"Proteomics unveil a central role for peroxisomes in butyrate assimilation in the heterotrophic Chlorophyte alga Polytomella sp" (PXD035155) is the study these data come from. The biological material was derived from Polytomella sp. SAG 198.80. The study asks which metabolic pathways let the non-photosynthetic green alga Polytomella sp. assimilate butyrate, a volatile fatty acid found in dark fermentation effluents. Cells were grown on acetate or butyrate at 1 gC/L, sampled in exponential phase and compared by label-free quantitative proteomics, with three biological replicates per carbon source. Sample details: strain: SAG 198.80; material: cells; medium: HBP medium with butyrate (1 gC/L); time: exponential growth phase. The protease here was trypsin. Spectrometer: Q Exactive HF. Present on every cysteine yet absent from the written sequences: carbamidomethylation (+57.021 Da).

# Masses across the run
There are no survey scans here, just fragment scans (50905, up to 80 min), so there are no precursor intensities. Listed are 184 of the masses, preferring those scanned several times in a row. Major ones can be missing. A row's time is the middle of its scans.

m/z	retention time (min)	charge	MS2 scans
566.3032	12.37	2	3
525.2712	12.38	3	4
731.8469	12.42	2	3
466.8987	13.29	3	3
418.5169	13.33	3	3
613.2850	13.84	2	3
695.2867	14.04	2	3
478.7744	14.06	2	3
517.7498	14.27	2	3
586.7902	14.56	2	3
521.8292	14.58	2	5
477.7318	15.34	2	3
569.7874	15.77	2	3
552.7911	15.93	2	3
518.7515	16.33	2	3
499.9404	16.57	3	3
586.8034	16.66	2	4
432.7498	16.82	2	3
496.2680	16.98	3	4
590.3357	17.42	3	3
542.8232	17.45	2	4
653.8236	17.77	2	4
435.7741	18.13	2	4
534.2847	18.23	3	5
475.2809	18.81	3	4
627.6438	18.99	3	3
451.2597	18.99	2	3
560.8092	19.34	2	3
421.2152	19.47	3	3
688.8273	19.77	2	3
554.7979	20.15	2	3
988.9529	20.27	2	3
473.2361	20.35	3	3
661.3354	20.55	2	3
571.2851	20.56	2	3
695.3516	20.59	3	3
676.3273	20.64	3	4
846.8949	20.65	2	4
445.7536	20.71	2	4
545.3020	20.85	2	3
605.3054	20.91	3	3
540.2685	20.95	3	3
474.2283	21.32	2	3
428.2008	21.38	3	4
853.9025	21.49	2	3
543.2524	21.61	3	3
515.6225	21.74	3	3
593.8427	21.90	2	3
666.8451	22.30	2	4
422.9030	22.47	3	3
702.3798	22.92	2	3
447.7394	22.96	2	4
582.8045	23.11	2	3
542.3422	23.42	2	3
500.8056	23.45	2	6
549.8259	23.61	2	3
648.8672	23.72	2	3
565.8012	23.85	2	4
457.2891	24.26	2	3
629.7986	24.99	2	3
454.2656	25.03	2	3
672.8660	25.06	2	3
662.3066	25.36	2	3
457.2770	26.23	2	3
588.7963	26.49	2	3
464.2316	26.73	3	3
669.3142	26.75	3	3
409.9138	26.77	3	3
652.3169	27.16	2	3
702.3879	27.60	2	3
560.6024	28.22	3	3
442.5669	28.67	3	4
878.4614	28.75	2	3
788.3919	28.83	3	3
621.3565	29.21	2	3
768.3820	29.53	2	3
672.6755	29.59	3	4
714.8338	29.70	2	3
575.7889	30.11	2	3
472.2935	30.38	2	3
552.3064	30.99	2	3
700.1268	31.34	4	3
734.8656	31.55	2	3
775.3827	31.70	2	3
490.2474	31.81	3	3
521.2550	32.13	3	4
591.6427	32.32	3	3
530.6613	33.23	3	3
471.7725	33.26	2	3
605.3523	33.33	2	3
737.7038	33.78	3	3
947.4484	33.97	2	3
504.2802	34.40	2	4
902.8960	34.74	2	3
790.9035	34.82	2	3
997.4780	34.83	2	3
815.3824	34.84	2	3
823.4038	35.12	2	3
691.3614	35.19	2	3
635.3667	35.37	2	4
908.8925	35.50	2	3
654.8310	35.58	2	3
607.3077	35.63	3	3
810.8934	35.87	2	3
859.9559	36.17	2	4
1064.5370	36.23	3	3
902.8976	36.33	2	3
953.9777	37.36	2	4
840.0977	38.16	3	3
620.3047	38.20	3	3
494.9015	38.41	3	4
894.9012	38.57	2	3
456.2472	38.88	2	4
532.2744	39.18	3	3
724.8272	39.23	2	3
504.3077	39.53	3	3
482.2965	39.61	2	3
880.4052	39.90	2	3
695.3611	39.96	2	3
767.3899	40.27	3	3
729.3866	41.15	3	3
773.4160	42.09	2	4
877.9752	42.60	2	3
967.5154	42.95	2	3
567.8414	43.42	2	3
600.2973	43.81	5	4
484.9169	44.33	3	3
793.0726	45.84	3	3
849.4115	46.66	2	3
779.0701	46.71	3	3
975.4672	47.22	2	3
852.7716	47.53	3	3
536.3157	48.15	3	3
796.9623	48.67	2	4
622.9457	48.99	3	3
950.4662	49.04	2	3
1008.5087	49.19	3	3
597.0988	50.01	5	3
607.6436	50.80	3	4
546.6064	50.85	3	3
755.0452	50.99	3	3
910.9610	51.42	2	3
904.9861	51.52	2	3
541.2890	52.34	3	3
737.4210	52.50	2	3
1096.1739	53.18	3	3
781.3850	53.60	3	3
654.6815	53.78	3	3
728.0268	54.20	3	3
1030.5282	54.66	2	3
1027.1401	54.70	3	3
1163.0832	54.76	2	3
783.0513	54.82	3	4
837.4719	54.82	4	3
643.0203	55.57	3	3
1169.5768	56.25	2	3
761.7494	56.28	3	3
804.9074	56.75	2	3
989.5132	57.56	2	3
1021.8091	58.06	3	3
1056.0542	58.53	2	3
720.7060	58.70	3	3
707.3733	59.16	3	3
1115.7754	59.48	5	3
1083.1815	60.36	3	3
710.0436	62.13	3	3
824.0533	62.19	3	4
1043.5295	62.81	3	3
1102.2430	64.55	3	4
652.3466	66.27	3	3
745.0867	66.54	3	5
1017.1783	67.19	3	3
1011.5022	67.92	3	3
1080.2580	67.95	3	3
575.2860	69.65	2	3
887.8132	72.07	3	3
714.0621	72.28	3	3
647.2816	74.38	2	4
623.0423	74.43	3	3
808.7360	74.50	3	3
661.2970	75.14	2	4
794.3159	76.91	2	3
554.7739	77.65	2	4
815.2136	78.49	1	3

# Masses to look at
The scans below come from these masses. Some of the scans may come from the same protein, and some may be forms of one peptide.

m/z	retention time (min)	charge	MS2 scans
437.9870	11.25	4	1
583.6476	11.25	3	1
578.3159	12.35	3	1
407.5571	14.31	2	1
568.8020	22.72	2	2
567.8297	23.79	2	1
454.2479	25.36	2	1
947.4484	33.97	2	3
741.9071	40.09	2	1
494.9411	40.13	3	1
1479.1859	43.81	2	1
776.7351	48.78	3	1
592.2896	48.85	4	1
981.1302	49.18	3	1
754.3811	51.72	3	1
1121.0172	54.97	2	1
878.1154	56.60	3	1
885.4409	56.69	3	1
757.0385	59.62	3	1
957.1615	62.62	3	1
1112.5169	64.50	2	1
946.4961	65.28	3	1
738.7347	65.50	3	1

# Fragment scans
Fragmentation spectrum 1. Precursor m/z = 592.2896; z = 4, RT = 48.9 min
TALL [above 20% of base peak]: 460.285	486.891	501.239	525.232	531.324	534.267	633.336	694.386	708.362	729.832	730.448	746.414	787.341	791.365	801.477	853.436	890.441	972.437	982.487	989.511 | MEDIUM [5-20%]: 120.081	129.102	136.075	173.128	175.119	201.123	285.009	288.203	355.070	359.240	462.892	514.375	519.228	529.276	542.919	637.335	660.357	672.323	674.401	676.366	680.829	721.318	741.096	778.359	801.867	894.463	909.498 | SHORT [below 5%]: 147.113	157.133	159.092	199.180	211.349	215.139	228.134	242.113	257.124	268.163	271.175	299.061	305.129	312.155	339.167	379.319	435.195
Suggested sequence: YRVDVLYEGPLDDVYATAIR + a potassium ion in place of a proton (+37.956 Da) (site open), probability 0.90
Protein: Elongation factor Tu, chloroplastic (PPAR00522_LOCUS3207, A0A6U0UDS7, Polytomella parva)
Labelled peaks:
531.324: y5+
534.267: b4+
633.336: b5+
460.285: y4+
694.386: y6+
729.832: b12++
746.414: b6+
136.075: imm(Y)
672.323: b11++
288.203: y2+
801.867: y14-H2O++
721.318: b12-NH3++
175.119: y1+
359.240: y3+
271.175: y2-NH3+
268.163: int GPL

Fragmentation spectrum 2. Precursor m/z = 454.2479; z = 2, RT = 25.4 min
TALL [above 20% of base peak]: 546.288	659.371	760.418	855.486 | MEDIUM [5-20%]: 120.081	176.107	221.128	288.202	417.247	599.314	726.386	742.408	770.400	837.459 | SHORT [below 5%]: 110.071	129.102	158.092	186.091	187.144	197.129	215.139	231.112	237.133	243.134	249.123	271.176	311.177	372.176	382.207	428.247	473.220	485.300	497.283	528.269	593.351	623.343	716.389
Suggested sequence: FTIEEIR, probability 0.99
Protein: Elongation factor Tu, chloroplastic (PPAR00522_LOCUS3207, A0A6U0UDS7, Polytomella parva)
Labelled peaks:
659.371: y5+
760.418: y6+
546.288: y4+
288.202: y2+
120.081: imm(F)
221.128: a2+
742.408: y6-H2O+
417.247: y3+
231.112: b2-H2O+
187.144: int TI-CO
249.123: b2+
372.176: int IEE
215.139: int TI
271.176: y2-NH3+
473.220: int TIEE
243.134: int IE
197.129: int TI-H2O
158.092: y1-NH3+

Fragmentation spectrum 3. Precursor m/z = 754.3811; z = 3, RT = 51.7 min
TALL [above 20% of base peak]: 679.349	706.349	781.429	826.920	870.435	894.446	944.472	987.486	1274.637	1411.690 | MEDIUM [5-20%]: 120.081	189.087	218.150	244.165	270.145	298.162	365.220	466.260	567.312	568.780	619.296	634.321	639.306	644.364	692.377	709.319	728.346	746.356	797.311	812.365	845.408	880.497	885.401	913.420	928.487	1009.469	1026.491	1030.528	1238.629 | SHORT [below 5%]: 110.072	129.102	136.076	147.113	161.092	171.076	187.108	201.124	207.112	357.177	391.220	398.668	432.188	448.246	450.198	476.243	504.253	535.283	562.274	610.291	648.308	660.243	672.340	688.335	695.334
Suggested sequence: STVSFSAGLHGW[Dioxidation]AFTLTTFAK, probability 0.80
Protein: Elongation factor Tu, chloroplastic (PPAR00522_LOCUS3207, A0A6U0UDS7, Polytomella parva), if the peptide is right
Labelled peaks:
1274.637: y11+
1411.690: y12+
706.349: y12++
987.486: b10+
870.435: y16++
826.920: y15++
466.260: y4+
567.312: y5+
1026.491: b11-H2O+
270.145: b3-H2O+
189.087: b2+
365.220: y3+
120.081: imm(F)
218.150: y2+
147.113: y1+
171.076: b2-H2O+
129.102: y1-H2O+
161.092: a2+
357.177: b4-H2O+
201.124: y2-NH3+
391.220: y7++
110.072: imm(H)
187.108: int VS
504.253: b5-H2O+

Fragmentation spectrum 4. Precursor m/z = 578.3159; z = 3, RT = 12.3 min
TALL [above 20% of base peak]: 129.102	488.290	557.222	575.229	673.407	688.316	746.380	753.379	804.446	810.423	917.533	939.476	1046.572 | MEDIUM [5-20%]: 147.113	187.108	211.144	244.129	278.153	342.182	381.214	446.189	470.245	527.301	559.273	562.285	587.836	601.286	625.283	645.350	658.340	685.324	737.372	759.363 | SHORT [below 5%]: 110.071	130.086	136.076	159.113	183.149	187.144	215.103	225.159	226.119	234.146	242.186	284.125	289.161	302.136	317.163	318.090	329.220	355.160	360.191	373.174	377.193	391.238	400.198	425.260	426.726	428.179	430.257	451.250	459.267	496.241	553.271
Suggested sequence: LKSDDKELMGKPLMK, probability 0.99
Protein: Elongation factor Tu, chloroplastic (PPAR00522_LOCUS3207, A0A6U0UDS7, Polytomella parva)
Labelled peaks:
804.446: y7+
488.290: y4+
746.380: y13++
673.407: y6+
917.533: y8+
1046.572: y9+
129.102: y1-H2O+
810.423: y14++
737.372: y13-H2O++
278.153: y2+
645.350: y11++
559.273: b5+
147.113: y1+
342.182: int PLM
446.189: int KSDD
587.836: y10++
211.144: int PL
244.129: int DK
130.086: y1-NH3+
373.174: int DKE
317.163: int MGK
459.267: y8++
183.149: int PL-CO
391.238: y3+
242.186: b2+
355.160: int DKE-H2O
400.198: b7-NH3++
329.220: b3+
225.159: b2-NH3+

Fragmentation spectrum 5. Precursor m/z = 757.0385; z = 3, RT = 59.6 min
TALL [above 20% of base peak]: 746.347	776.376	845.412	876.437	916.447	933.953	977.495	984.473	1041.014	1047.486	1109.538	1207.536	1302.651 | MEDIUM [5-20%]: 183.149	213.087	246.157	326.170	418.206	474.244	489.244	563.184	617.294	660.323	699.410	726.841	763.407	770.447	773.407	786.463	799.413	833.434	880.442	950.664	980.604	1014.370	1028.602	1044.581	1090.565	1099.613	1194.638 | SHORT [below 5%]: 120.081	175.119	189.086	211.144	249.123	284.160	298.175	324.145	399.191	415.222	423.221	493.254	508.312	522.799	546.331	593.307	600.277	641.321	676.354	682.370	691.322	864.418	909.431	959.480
Suggested sequence: none found

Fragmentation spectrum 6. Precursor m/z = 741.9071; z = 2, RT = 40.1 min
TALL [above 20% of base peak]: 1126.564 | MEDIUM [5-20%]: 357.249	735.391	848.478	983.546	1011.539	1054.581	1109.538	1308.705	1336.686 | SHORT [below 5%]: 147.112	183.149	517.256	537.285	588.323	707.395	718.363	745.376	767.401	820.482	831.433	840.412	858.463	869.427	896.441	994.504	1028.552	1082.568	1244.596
Suggested sequence: RGFVQFIYDPIK, probability 0.99
Protein: Elongation factor Tu, chloroplastic (PPAR00522_LOCUS3207, A0A6U0UDS7, Polytomella parva)
Labelled peaks:
1126.564: b9+
1109.538: b9-NH3+
735.391: b6+
1308.705: y11-H2O+
848.478: b7+
357.249: y3+
983.546: a8+
1011.539: b8+
820.482: a7+
588.323: b5+
994.504: b8-NH3+
707.395: a6+
147.112: y1+
718.363: b6-NH3+

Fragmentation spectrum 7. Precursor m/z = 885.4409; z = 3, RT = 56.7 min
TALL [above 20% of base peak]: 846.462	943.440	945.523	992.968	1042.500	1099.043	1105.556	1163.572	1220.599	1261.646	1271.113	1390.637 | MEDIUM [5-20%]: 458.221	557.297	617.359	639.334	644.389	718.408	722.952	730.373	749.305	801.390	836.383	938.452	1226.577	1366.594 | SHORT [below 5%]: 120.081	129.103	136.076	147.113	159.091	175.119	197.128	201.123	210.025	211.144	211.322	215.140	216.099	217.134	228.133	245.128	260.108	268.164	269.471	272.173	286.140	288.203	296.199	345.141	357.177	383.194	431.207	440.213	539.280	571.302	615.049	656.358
Suggested sequence: ITDGALVVVDCVEGVCVQTETVLR + a sodium ion in place of a proton (+21.982 Da) (site open), probability 0.90
Protein: Elongation factor Tu, chloroplastic (PPAR00522_LOCUS3207, A0A6U0UDS7, Polytomella parva)
Labelled peaks:
992.968: y17++
1105.556: y9+
1099.043: y19++
1261.646: y11+
1220.599: y22++
1042.500: y18++
1271.113: y23++
945.523: y8+
943.440: y16++
846.462: y7+
718.408: y6+
836.383: y14++
458.221: b5+
617.359: y5+
571.302: b6+
175.119: y1+
440.213: b5-H2O+
357.177: int DGAL
288.203: y2+
228.133: int VQ
215.140: b2+
201.123: int TV
197.128: b2-H2O+

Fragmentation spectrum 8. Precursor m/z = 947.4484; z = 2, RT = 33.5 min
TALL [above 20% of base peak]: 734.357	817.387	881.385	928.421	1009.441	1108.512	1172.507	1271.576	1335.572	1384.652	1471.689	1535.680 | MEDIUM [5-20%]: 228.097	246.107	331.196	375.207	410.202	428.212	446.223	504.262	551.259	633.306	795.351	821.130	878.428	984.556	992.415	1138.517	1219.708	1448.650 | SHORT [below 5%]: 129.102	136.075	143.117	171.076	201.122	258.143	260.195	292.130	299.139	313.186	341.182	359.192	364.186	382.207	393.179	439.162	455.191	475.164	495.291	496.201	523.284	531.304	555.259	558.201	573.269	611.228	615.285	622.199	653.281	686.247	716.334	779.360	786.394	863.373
Suggested sequence: STGISLYYQM[Oxidation]TEEDLK, probability 0.90
Protein: Elongation factor Tu, chloroplastic (PPAR00522_LOCUS3207, A0A6U0UDS7, Polytomella parva)
Labelled peaks:
1271.576: y10-CH4SO+
1471.689: y12-CH4SO+
1108.512: y9-CH4SO+
1335.572: y10+
1172.507: y9+
1535.680: y12+
1384.652: y11-CH4SO+
1009.441: y8+
881.385: y7+
734.357: y6+
817.387: y7-CH4SO+
1448.650: y11+
992.415: y8-NH3+
228.097: b3-H2O+
504.262: y4+
428.212: b5-H2O+
331.196: a4+
633.306: y5+
246.107: b3+
446.223: b5+
863.373: y7-H2O+
439.162: int YQM[Oxidation]
260.195: y2+
615.285: y5-H2O+
716.334: y6-H2O+
359.192: b4+
364.186: int SLY
258.143: int GIS
455.191: int YYQ
136.075: imm(Y)
201.122: int IS
475.164: int TEED
341.182: b4-H2O+
171.076: b2-H2O+
292.130: int YQ
129.102: y1-H2O+

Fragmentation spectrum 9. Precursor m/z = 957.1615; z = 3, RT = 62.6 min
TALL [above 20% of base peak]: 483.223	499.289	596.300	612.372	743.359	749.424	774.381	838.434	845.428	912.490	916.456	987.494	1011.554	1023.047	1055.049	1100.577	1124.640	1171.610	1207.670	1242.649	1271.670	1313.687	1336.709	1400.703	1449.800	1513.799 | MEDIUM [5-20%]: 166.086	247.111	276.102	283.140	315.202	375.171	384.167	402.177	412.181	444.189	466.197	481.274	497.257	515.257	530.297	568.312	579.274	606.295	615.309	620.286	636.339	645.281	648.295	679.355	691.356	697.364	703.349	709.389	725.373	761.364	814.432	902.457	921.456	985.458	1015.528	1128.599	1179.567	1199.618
Suggested sequence: VM[Oxidation]QSWLPANEALLEM[Oxidation]IVYHLPSPAK, probability 0.99
Protein: Elongation factor Tu, chloroplastic (PPAR00522_LOCUS3207, A0A6U0UDS7, Polytomella parva)
Labelled peaks:
1055.049: y19++
1449.800: y13-CH4SO+
1513.799: y13+
1400.703: y12+
499.289: y5+
912.490: y8+
1011.554: y9+
1023.047: y19-CH4SO++
1207.670: y11-CH4SO+
1124.640: y10+
596.300: int PANEAL
1271.670: y11+
749.424: y7+
612.372: y6+
743.359: b6-H2O+
412.181: int PANE
697.364: b6-CH4SO+
247.111: b2+
1179.567: b11-CH4SO+
761.364: b6+
315.202: y3+
402.177: int QSW
375.171: b3+
481.274: y5-H2O+
283.140: int PAN
515.257: int QSWL
384.167: int QSW-H2O
636.339: y11++
444.189: b4-H2O+

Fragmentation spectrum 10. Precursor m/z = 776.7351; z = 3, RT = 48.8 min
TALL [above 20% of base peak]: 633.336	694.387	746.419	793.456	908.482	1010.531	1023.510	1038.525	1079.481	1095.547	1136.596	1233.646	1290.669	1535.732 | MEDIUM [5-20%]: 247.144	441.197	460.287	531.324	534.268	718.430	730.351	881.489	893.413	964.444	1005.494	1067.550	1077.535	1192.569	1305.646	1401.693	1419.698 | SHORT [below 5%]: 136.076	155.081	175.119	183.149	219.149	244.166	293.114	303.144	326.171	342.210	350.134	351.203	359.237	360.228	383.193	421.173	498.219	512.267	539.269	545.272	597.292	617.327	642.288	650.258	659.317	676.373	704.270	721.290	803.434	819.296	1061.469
Compared with scan 1, this peptide measures about 37.95 Da lighter. Recurring here: that scan's b4+, b5+, b6+, y1+, y3+, y4+, y5+ and y6+.
Suggested sequence: YRVDVLYEGPLDDVYATAIR, probability 0.99
Protein: Elongation factor Tu, chloroplastic (PPAR00522_LOCUS3207, A0A6U0UDS7, Polytomella parva)
Labelled peaks:
1023.510: y9+
1095.547: b9+
694.387: y6+
908.482: y8+
1038.525: b8+
746.419: b6+
1290.669: y12+
1535.732: b13+
1233.646: y11+
793.456: y7+
1010.531: a8+
1136.596: y10+
633.336: b5+
531.324: y5+
1419.698: y13+
534.268: b4+
1067.550: a9+
1401.693: y13-H2O+
460.287: y4+
718.430: a6+
1005.494: y9-H2O+
441.197: int PLDD
1077.535: b19++
136.076: imm(Y)
326.171: int PLD
359.237: y3+
617.327: y11++
350.134: int YEG
383.193: int GPLD
676.373: y6-H2O+
175.119: y1+
539.269: b9-H2O++
293.114: int YE
342.210: y3-NH3+
155.081: int GP
303.144: b2-NH3+

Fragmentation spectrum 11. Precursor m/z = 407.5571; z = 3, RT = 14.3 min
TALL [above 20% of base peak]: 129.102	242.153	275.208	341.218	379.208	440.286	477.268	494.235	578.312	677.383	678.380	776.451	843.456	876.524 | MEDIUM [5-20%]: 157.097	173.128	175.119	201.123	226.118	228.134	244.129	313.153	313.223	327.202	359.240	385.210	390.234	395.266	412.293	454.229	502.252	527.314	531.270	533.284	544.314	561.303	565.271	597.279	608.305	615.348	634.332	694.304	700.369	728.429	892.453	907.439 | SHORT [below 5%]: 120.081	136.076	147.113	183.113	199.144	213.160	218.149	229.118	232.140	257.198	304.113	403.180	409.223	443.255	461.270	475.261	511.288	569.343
Suggested sequence: TVIDLAM[Oxidation]KDAK, probability 0.90
Protein: Elongation factor Tu, chloroplastic (PPAR00522_LOCUS3207, A0A6U0UDS7, Polytomella parva)
Labelled peaks:
843.456: y8-CH4SO+
129.102: y1-H2O+
907.439: y8+
173.128: a2+
201.123: b2+
615.348: y6-CH4SO+
728.429: y7-CH4SO+
608.305: y5+
454.229: y8++
502.252: b9++
218.149: y2+
461.270: y4+
147.113: y1+
183.113: b2-H2O+
443.255: y4-H2O+

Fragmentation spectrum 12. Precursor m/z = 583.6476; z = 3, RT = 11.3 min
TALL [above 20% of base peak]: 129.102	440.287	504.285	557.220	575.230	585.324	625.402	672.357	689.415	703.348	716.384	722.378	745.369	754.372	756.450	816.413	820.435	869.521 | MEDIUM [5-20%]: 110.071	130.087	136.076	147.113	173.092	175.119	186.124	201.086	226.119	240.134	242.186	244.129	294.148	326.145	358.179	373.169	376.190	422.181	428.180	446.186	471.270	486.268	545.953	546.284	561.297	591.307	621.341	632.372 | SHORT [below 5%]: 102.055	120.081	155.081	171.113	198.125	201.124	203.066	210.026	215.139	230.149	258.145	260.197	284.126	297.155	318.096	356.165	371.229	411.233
Against scan 4, the neutral mass is about 16.00 Da heavier. Recurring here: scan 4's b2+ and y1+. Shifted by that mass, divided by the ion's charge: that scan's y2+ to 294.148, y4+ to 504.285, y6+ to 689.415, y7+ to 820.435, y13++ to 754.372.
Suggested sequence: LKSDDKELMGKPLM[Oxidation]K, probability 0.99
Protein: Elongation factor Tu, chloroplastic (PPAR00522_LOCUS3207, A0A6U0UDS7, Polytomella parva)
Labelled peaks:
754.372: y13++
722.378: y13-CH4SO++
504.285: y4+
129.102: y1-H2O+
820.435: y7+
440.287: y4-CH4SO+
869.521: y8-CH4SO+
689.415: y6+
625.402: y6-CH4SO+
745.369: y13-H2O++
816.413: b7+
294.148: y2+
546.284: y14+++ isotope
545.953: y14+++
632.372: y5+
446.186: int KSDD
147.113: y1+
244.129: y4-NH3++
358.179: int PLM[Oxidation]
242.186: b2+
130.087: y1-NH3+
373.169: int DKE
230.149: y2-CH4SO+
371.229: int KEL
102.055: imm(E)
318.096: int SDD

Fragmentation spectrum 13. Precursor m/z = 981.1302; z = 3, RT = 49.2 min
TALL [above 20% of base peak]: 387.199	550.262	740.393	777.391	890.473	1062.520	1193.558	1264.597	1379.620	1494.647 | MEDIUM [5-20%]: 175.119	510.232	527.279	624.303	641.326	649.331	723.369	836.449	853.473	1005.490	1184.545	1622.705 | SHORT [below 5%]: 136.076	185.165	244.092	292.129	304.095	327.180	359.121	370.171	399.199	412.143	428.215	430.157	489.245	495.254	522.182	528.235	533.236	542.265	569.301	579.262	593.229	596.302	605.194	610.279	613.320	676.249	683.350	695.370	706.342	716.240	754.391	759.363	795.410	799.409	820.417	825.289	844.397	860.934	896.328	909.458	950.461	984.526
Suggested sequence: VIENANVIMATYQDDAMGDIQVYPDR, probability 0.99
Protein: Elongation factor Tu, chloroplastic (PPAR00522_LOCUS3207, A0A6U0UDS7, Polytomella parva)
Labelled peaks:
1062.520: y9+
1193.558: y10+
550.262: y4+
1494.647: y13+
1264.597: y11+
890.473: y7+
777.391: y6+
387.199: y3+
1379.620: y12+
740.393: b7+
649.331: y5+
1005.490: y8+
723.369: b7-NH3+
1622.705: y14+
641.326: b6+
836.449: b8-NH3+
853.473: b8+
624.303: b6-NH3+
527.279: b5+
175.119: y1+
984.526: b9+
370.171: y3-NH3+
533.236: y4-NH3+
136.076: imm(Y)
522.182: int YQDD
399.199: int NANV
428.215: int IENA
359.121: int QDD
185.165: a2+
292.129: int YQ
430.157: int QDDA
304.095: int MGD
244.092: int EN

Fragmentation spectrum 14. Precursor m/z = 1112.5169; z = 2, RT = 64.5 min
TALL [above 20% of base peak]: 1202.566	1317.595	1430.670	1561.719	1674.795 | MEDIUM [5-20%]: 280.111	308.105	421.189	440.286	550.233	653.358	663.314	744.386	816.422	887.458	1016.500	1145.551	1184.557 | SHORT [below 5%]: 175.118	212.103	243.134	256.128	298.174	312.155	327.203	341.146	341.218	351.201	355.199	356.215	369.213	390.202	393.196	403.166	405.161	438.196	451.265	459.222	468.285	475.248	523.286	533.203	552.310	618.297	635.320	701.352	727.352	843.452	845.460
Suggested sequence: CFLELMLDGEEAYTTYLR, probability 0.99
Protein: Elongation factor Tu, chloroplastic (PPAR00522_LOCUS3207, A0A6U0UDS7, Polytomella parva)
Labelled peaks:
1202.566: y10+
1430.670: y12+
1317.595: y11+
1561.719: y13+
1674.795: y14+
1016.500: y8+
887.458: y7+
421.189: b3+
550.233: b4+
1184.557: y10-H2O+
308.105: b2+
816.422: y6+
280.111: a2+
1145.551: y9+
653.358: y5+
663.314: b5+
635.320: a5+
552.310: y4+
390.202: int FLE
243.134: int LE
175.118: y1+
451.265: y3+
356.215: int LEL
393.196: a3+

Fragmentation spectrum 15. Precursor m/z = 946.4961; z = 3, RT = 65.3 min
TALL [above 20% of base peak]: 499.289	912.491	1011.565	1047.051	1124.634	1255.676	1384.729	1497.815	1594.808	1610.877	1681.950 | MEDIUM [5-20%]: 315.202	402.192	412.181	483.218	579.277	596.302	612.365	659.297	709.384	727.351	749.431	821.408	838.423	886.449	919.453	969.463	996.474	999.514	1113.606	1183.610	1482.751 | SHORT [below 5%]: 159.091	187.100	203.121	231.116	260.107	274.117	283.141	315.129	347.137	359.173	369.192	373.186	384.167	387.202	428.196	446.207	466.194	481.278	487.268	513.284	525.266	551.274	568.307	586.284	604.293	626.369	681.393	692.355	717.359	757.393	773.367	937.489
Relative to scan 9, the neutral mass is about 32.00 Da lighter. The peaks in common include scan 9's y3+, y5+, y6+, y7+, y8+, y9+ and y10+.
Suggested sequence: VMQSWLPANEALLEMIVYHLPSPAK, probability 0.99
Protein: Elongation factor Tu, chloroplastic (PPAR00522_LOCUS3207, A0A6U0UDS7, Polytomella parva)
Labelled peaks:
1384.729: y12+
1497.815: y13+
1255.676: y11+
1610.877: y14+
1047.051: y19++
1011.565: y9+
1681.950: y15+
1124.634: y10+
499.289: y5+
912.491: y8+
749.431: y7+
596.302: int PANEAL
483.218: int PANEA
612.365: y6+
315.202: y3+
412.181: int PANE
727.351: b6-H2O+
283.141: int PAN
274.117: int SW
387.202: int SWL
481.278: y5-H2O+
203.121: a2+
428.196: b4-H2O+
359.173: b3+
347.137: int MQS
446.207: b4+
315.129: int ANE
260.107: int MQ
159.091: imm(W)
231.116: b2+
369.192: int SWL-H2O
513.284: int IVYH

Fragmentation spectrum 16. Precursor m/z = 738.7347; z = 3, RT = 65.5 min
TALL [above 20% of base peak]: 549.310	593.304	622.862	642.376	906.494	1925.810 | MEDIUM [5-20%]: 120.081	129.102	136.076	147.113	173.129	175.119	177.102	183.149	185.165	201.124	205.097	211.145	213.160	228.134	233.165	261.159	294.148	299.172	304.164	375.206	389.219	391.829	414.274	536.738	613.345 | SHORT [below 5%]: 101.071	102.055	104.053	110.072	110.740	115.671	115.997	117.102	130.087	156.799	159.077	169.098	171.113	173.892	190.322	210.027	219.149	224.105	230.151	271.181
Suggested sequence: GFVQFIYDPIKTVIDLAM[Oxidation]K, probability 0.90
Protein: Elongation factor Tu, chloroplastic (PPAR00522_LOCUS3207, A0A6U0UDS7, Polytomella parva)
Labelled peaks:
906.494: y8+
593.304: y5+
622.862: y11++
414.274: y4-CH4SO+
120.081: imm(F)
205.097: b2+
177.102: a2+
294.148: y2+
129.102: y1-H2O+
389.219: int QFI
147.113: y1+
304.164: b3+
136.076: imm(Y)
230.151: y2-CH4SO+
130.087: y1-NH3+
101.071: imm(Q)
104.053: imm(M)

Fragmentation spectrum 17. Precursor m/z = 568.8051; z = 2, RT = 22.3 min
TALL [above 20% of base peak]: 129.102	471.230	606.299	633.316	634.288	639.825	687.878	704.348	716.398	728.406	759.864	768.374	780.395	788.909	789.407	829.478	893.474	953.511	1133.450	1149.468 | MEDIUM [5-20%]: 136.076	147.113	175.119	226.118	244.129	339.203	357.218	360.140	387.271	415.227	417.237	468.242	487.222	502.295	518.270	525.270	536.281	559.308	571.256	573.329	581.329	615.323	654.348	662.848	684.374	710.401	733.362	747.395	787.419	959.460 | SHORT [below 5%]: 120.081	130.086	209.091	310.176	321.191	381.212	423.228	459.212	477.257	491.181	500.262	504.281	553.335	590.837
Suggested sequence: DKLFPM[Oxidation]LEK, probability 0.99
Protein: Elongation factor Tu, chloroplastic (PPAR00522_LOCUS3207, A0A6U0UDS7, Polytomella parva)
Labelled peaks:
633.316: y5+
716.398: y6-CH4SO+
893.474: y7+
780.395: y6+
829.478: y7-CH4SO+
129.102: y1-H2O+
226.118: b2-H2O+
357.218: b3+
339.203: b3-H2O+
518.270: y4-H2O+
684.374: b6-CH4SO+
244.129: b2+
147.113: y1+
615.323: y5-H2O+
502.295: y8-H2O++
536.281: y4+
487.222: int PM[Oxidation]LE
130.086: y1-NH3+
504.281: b4+
120.081: imm(F)

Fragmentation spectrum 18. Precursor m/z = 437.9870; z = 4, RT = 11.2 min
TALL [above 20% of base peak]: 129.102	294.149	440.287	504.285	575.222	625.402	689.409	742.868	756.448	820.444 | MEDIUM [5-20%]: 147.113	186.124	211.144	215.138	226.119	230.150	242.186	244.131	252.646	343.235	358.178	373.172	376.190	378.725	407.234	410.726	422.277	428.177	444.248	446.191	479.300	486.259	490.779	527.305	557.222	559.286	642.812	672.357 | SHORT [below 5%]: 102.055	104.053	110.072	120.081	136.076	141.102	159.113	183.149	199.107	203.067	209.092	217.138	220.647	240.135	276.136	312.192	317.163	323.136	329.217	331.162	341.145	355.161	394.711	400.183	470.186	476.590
The same neutral mass as scan 12, at another charge and at about the same time. The peaks in common include scan 12's b2+, y1+, y2+, y4+, y6+ and y7+.
Suggested sequence: LKSDDKELMGKPLM[Oxidation]K, probability 0.99
Protein: Elongation factor Tu, chloroplastic (PPAR00522_LOCUS3207, A0A6U0UDS7, Polytomella parva)
Labelled peaks:
504.285: y4+
440.287: y4-CH4SO+
129.102: y1-H2O+
689.409: y6+
756.448: y7-CH4SO+
625.402: y6-CH4SO+
820.444: y7+
294.149: y2+
358.178: int PLM[Oxidation]
407.234: y3+
252.646: y4++
559.286: b10++
410.726: y7++
446.191: int KSDD
486.259: int DKEL
230.150: y2-CH4SO+
444.248: b4+
147.113: y1+
242.186: b2+
343.235: y3-CH4SO+
373.172: int DKE
378.725: y7-CH4SO++
244.131: y4-NH3++
355.161: int DKE-H2O
331.162: int KSD
220.647: y4-CH4SO++
329.217: b3+
317.163: int MGK
104.053: imm(M)
312.192: b3-NH3+
276.136: y2-H2O+
102.055: imm(E)

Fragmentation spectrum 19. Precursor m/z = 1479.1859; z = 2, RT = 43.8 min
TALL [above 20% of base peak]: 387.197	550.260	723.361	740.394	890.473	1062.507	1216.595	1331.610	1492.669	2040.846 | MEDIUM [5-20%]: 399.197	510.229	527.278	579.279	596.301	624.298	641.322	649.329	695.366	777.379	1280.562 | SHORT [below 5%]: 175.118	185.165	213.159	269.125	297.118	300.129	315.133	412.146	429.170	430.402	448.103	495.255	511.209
Relative to scan 13, this peptide measures about 15.99 Da heavier. The peaks in common include that scan's b7+, y1+, y3+, y4+, y5+, y6+, y7+ and y9+.
Suggested sequence: VIENANVIM[Oxidation]ATYQDDAMGDIQVYPDR, probability 0.55; alternatively VIENANVIMATYQDDAM[Oxidation]GDIQVYPDR, probability 0.35
Same sequence; the site is what is uncertain.
Protein: Elongation factor Tu, chloroplastic (PPAR00522_LOCUS3207, A0A6U0UDS7, Polytomella parva)
Labelled peaks, assuming the first:
890.473: y7+
550.260: y4+
740.394: b7+
387.197: y3+
723.361: b7-NH3+
1062.507: y9+
527.278: b5+
777.379: y6+
624.298: b6-NH3+
641.322: b6+
649.329: y5+
399.197: int NANV
175.118: y1+
429.170: int ENAN
185.165: a2+
213.159: b2+
300.129: int NAN

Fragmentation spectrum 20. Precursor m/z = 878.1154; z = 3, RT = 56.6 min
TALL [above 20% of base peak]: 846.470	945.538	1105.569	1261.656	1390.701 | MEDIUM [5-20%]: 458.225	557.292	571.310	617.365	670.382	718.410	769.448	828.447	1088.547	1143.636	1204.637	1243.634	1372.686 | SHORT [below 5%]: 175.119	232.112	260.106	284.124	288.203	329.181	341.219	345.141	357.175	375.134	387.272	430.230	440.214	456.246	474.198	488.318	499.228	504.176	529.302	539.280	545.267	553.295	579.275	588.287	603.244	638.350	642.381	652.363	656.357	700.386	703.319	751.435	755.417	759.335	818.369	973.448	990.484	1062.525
Compared with scan 7, the neutral mass is about 21.98 Da lighter. Shared peaks include scan 7's y1+, y2+, y5+, y6+, y7+, y8+, y9+ and y11+.
Suggested sequence: ITDGALVVVDCVEGVCVQTETVLR, probability 0.99
Protein: Elongation factor Tu, chloroplastic (PPAR00522_LOCUS3207, A0A6U0UDS7, Polytomella parva)
Labelled peaks:
1105.569: y9+
1261.656: y11+
1390.701: y12+
846.470: y7+
945.538: y8+
718.410: y6+
1372.686: y12-H2O+
1204.637: y10+
769.448: b8+
1088.547: y9-NH3+
617.365: y5+
670.382: b7+
458.225: b5+
571.310: b6+
488.318: y4+
375.134: int VDC
751.435: b8-H2O+
440.214: b5-H2O+
642.381: a7+
357.175: int DGAL
652.363: b7-H2O+
232.112: int CV-CO
175.119: y1+
345.141: int TDGA
288.203: y2+
387.272: y3+
430.230: a5+
260.106: int CV
504.176: int DCVE
329.181: int VQT
341.219: int GALV

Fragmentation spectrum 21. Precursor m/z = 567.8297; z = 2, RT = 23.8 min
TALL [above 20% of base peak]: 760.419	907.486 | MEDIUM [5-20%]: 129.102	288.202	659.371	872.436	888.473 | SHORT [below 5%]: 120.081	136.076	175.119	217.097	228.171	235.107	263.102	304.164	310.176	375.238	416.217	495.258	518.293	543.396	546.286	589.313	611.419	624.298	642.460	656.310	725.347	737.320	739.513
Against scan 2, this peptide measures about 227.16 Da heavier. Recurring here: that scan's y2+, y4+, y5+ and y6+.
Suggested sequence: VKFTIEEIR, probability 0.99
Protein: Elongation factor Tu, chloroplastic (PPAR00522_LOCUS3207, A0A6U0UDS7, Polytomella parva)
Labelled peaks:
907.486: y7+
760.419: y6+
659.371: y5+
288.202: y2+
120.081: imm(F)
546.286: y4+
518.293: y8++
228.171: b2+
175.119: y1+
375.238: b3+

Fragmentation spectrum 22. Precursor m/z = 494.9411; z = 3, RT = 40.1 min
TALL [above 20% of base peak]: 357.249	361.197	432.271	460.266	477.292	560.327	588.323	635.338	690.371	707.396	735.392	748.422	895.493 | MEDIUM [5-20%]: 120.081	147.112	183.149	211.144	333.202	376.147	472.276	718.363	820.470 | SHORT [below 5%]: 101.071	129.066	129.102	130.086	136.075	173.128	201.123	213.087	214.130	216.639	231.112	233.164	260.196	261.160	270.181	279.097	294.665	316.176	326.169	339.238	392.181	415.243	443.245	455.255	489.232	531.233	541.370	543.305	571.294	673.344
The same neutral mass as scan 6, in a different charge state and at about the same time. Shared peaks include scan 6's b5+, b6+, y1+ and y3+.
Suggested sequence: RGFVQFIYDPIK, probability 0.99
Protein: Elongation factor Tu, chloroplastic (PPAR00522_LOCUS3207, A0A6U0UDS7, Polytomella parva)
Labelled peaks:
588.323: b5+
707.396: a6+
357.249: y3+
635.338: y5+
460.266: b4+
735.392: b6+
432.271: a4+
895.493: y7+
361.197: b3+
748.422: y6+
560.327: a5+
472.276: y4+
120.081: imm(F)
718.363: b6-NH3+
333.202: a3+
183.149: int PI-CO
376.147: int YDP
211.144: int PI
147.112: y1+
233.164: int FI-CO
260.196: y2+
571.294: b5-NH3+
136.075: imm(Y)
489.232: int IYDP
129.102: y1-H2O+
392.181: int IYD
101.071: imm(Q)
326.169: int DPI
261.160: int FI
279.097: int YD
130.086: y1-NH3+
339.238: y3-H2O+
294.665: b5++
214.130: b2+
213.087: int DP

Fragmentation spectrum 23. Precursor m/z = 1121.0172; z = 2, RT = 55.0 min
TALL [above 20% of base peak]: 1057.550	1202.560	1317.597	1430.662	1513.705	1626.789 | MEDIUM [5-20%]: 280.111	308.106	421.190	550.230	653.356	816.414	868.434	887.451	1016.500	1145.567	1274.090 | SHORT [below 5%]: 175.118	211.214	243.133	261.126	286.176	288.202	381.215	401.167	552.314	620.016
Suggested sequence: CFLELM[Oxidation]LDGEEAYTTYLR via the M+1 peak, probability 0.99
Protein: Elongation factor Tu, chloroplastic (PPAR00522_LOCUS3207, A0A6U0UDS7, Polytomella parva)
Labelled peaks:
1202.560: y10+
1317.597: y11+
1513.705: y13-CH4SO+
1430.662: y12+
1626.789: y14-CH4SO+
1016.500: y8+
887.451: y7+
421.190: b3+
816.414: y6+
1145.567: y9+
280.111: a2+
308.106: b2+
653.356: y5+
550.230: b4+
552.314: y4+
175.118: y1+
243.133: int LE
261.126: int LM[Oxidation]
288.202: y2+

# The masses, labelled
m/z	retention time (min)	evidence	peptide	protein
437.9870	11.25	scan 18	LKSDDKELMGKPLM[Oxidation]K	Elongation factor Tu, chloroplastic (A0A6U0UDS7)
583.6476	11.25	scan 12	LKSDDKELMGKPLM[Oxidation]K	Elongation factor Tu, chloroplastic (A0A6U0UDS7)
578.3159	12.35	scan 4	LKSDDKELMGKPLMK	Elongation factor Tu, chloroplastic (A0A6U0UDS7)
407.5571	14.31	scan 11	TVIDLAM[Oxidation]KDAK	Elongation factor Tu, chloroplastic (A0A6U0UDS7)
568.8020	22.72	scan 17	DKLFPM[Oxidation]LEK	Elongation factor Tu, chloroplastic (A0A6U0UDS7)
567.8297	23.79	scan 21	VKFTIEEIR	Elongation factor Tu, chloroplastic (A0A6U0UDS7)
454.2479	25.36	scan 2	FTIEEIR	Elongation factor Tu, chloroplastic (A0A6U0UDS7)
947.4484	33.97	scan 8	STGISLYYQM[Oxidation]TEEDLK	Elongation factor Tu, chloroplastic (A0A6U0UDS7)
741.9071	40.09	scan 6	RGFVQFIYDPIK	Elongation factor Tu, chloroplastic (A0A6U0UDS7)
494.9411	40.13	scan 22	RGFVQFIYDPIK	Elongation factor Tu, chloroplastic (A0A6U0UDS7)
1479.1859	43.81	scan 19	VIENANVIM[Oxidation]ATYQDDAMGDIQVYPDR (site uncertain)	Elongation factor Tu, chloroplastic (A0A6U0UDS7)
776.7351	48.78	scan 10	YRVDVLYEGPLDDVYATAIR	Elongation factor Tu, chloroplastic (A0A6U0UDS7)
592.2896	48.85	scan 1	YRVDVLYEGPLDDVYATAIR and a potassium ion in place of a proton (+37.956 Da), position not fixed by the fragments	Elongation factor Tu, chloroplastic (A0A6U0UDS7)
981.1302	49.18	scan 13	VIENANVIMATYQDDAMGDIQVYPDR	Elongation factor Tu, chloroplastic (A0A6U0UDS7)
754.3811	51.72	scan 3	STVSFSAGLHGW[Dioxidation]AFTLTTFAK (uncertain)	Elongation factor Tu, chloroplastic (A0A6U0UDS7), if the peptide is right
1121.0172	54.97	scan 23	CFLELM[Oxidation]LDGEEAYTTYLR via the M+1 peak	Elongation factor Tu, chloroplastic (A0A6U0UDS7)
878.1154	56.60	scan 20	ITDGALVVVDCVEGVCVQTETVLR	Elongation factor Tu, chloroplastic (A0A6U0UDS7)
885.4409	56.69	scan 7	ITDGALVVVDCVEGVCVQTETVLR, carrying a sodium ion in place of a proton (+21.982 Da) at an undetermined site	Elongation factor Tu, chloroplastic (A0A6U0UDS7)
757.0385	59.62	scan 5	unknown	-
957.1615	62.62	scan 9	VM[Oxidation]QSWLPANEALLEM[Oxidation]IVYHLPSPAK	Elongation factor Tu, chloroplastic (A0A6U0UDS7)
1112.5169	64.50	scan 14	CFLELMLDGEEAYTTYLR	Elongation factor Tu, chloroplastic (A0A6U0UDS7)
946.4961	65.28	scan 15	VMQSWLPANEALLEMIVYHLPSPAK	Elongation factor Tu, chloroplastic (A0A6U0UDS7)
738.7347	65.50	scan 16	GFVQFIYDPIKTVIDLAM[Oxidation]K	Elongation factor Tu, chloroplastic (A0A6U0UDS7)

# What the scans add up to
- Scans 1, 2, 4, 6, 7, 8, 9, 10, 11, 12, 13, 14, 15, 16, 17, 18, 19, 20, 21, 22 and 23: 13 peptides of Elongation factor Tu, chloroplastic (PPAR00522_LOCUS3207, A0A6U0UDS7, Polytomella parva). These scans cover residues 2-10, 72-87, 121-144, 163-206, 269-300, 307-321, 323-347 and 351-370 of its 845 residues. Scan 3 may belong here too.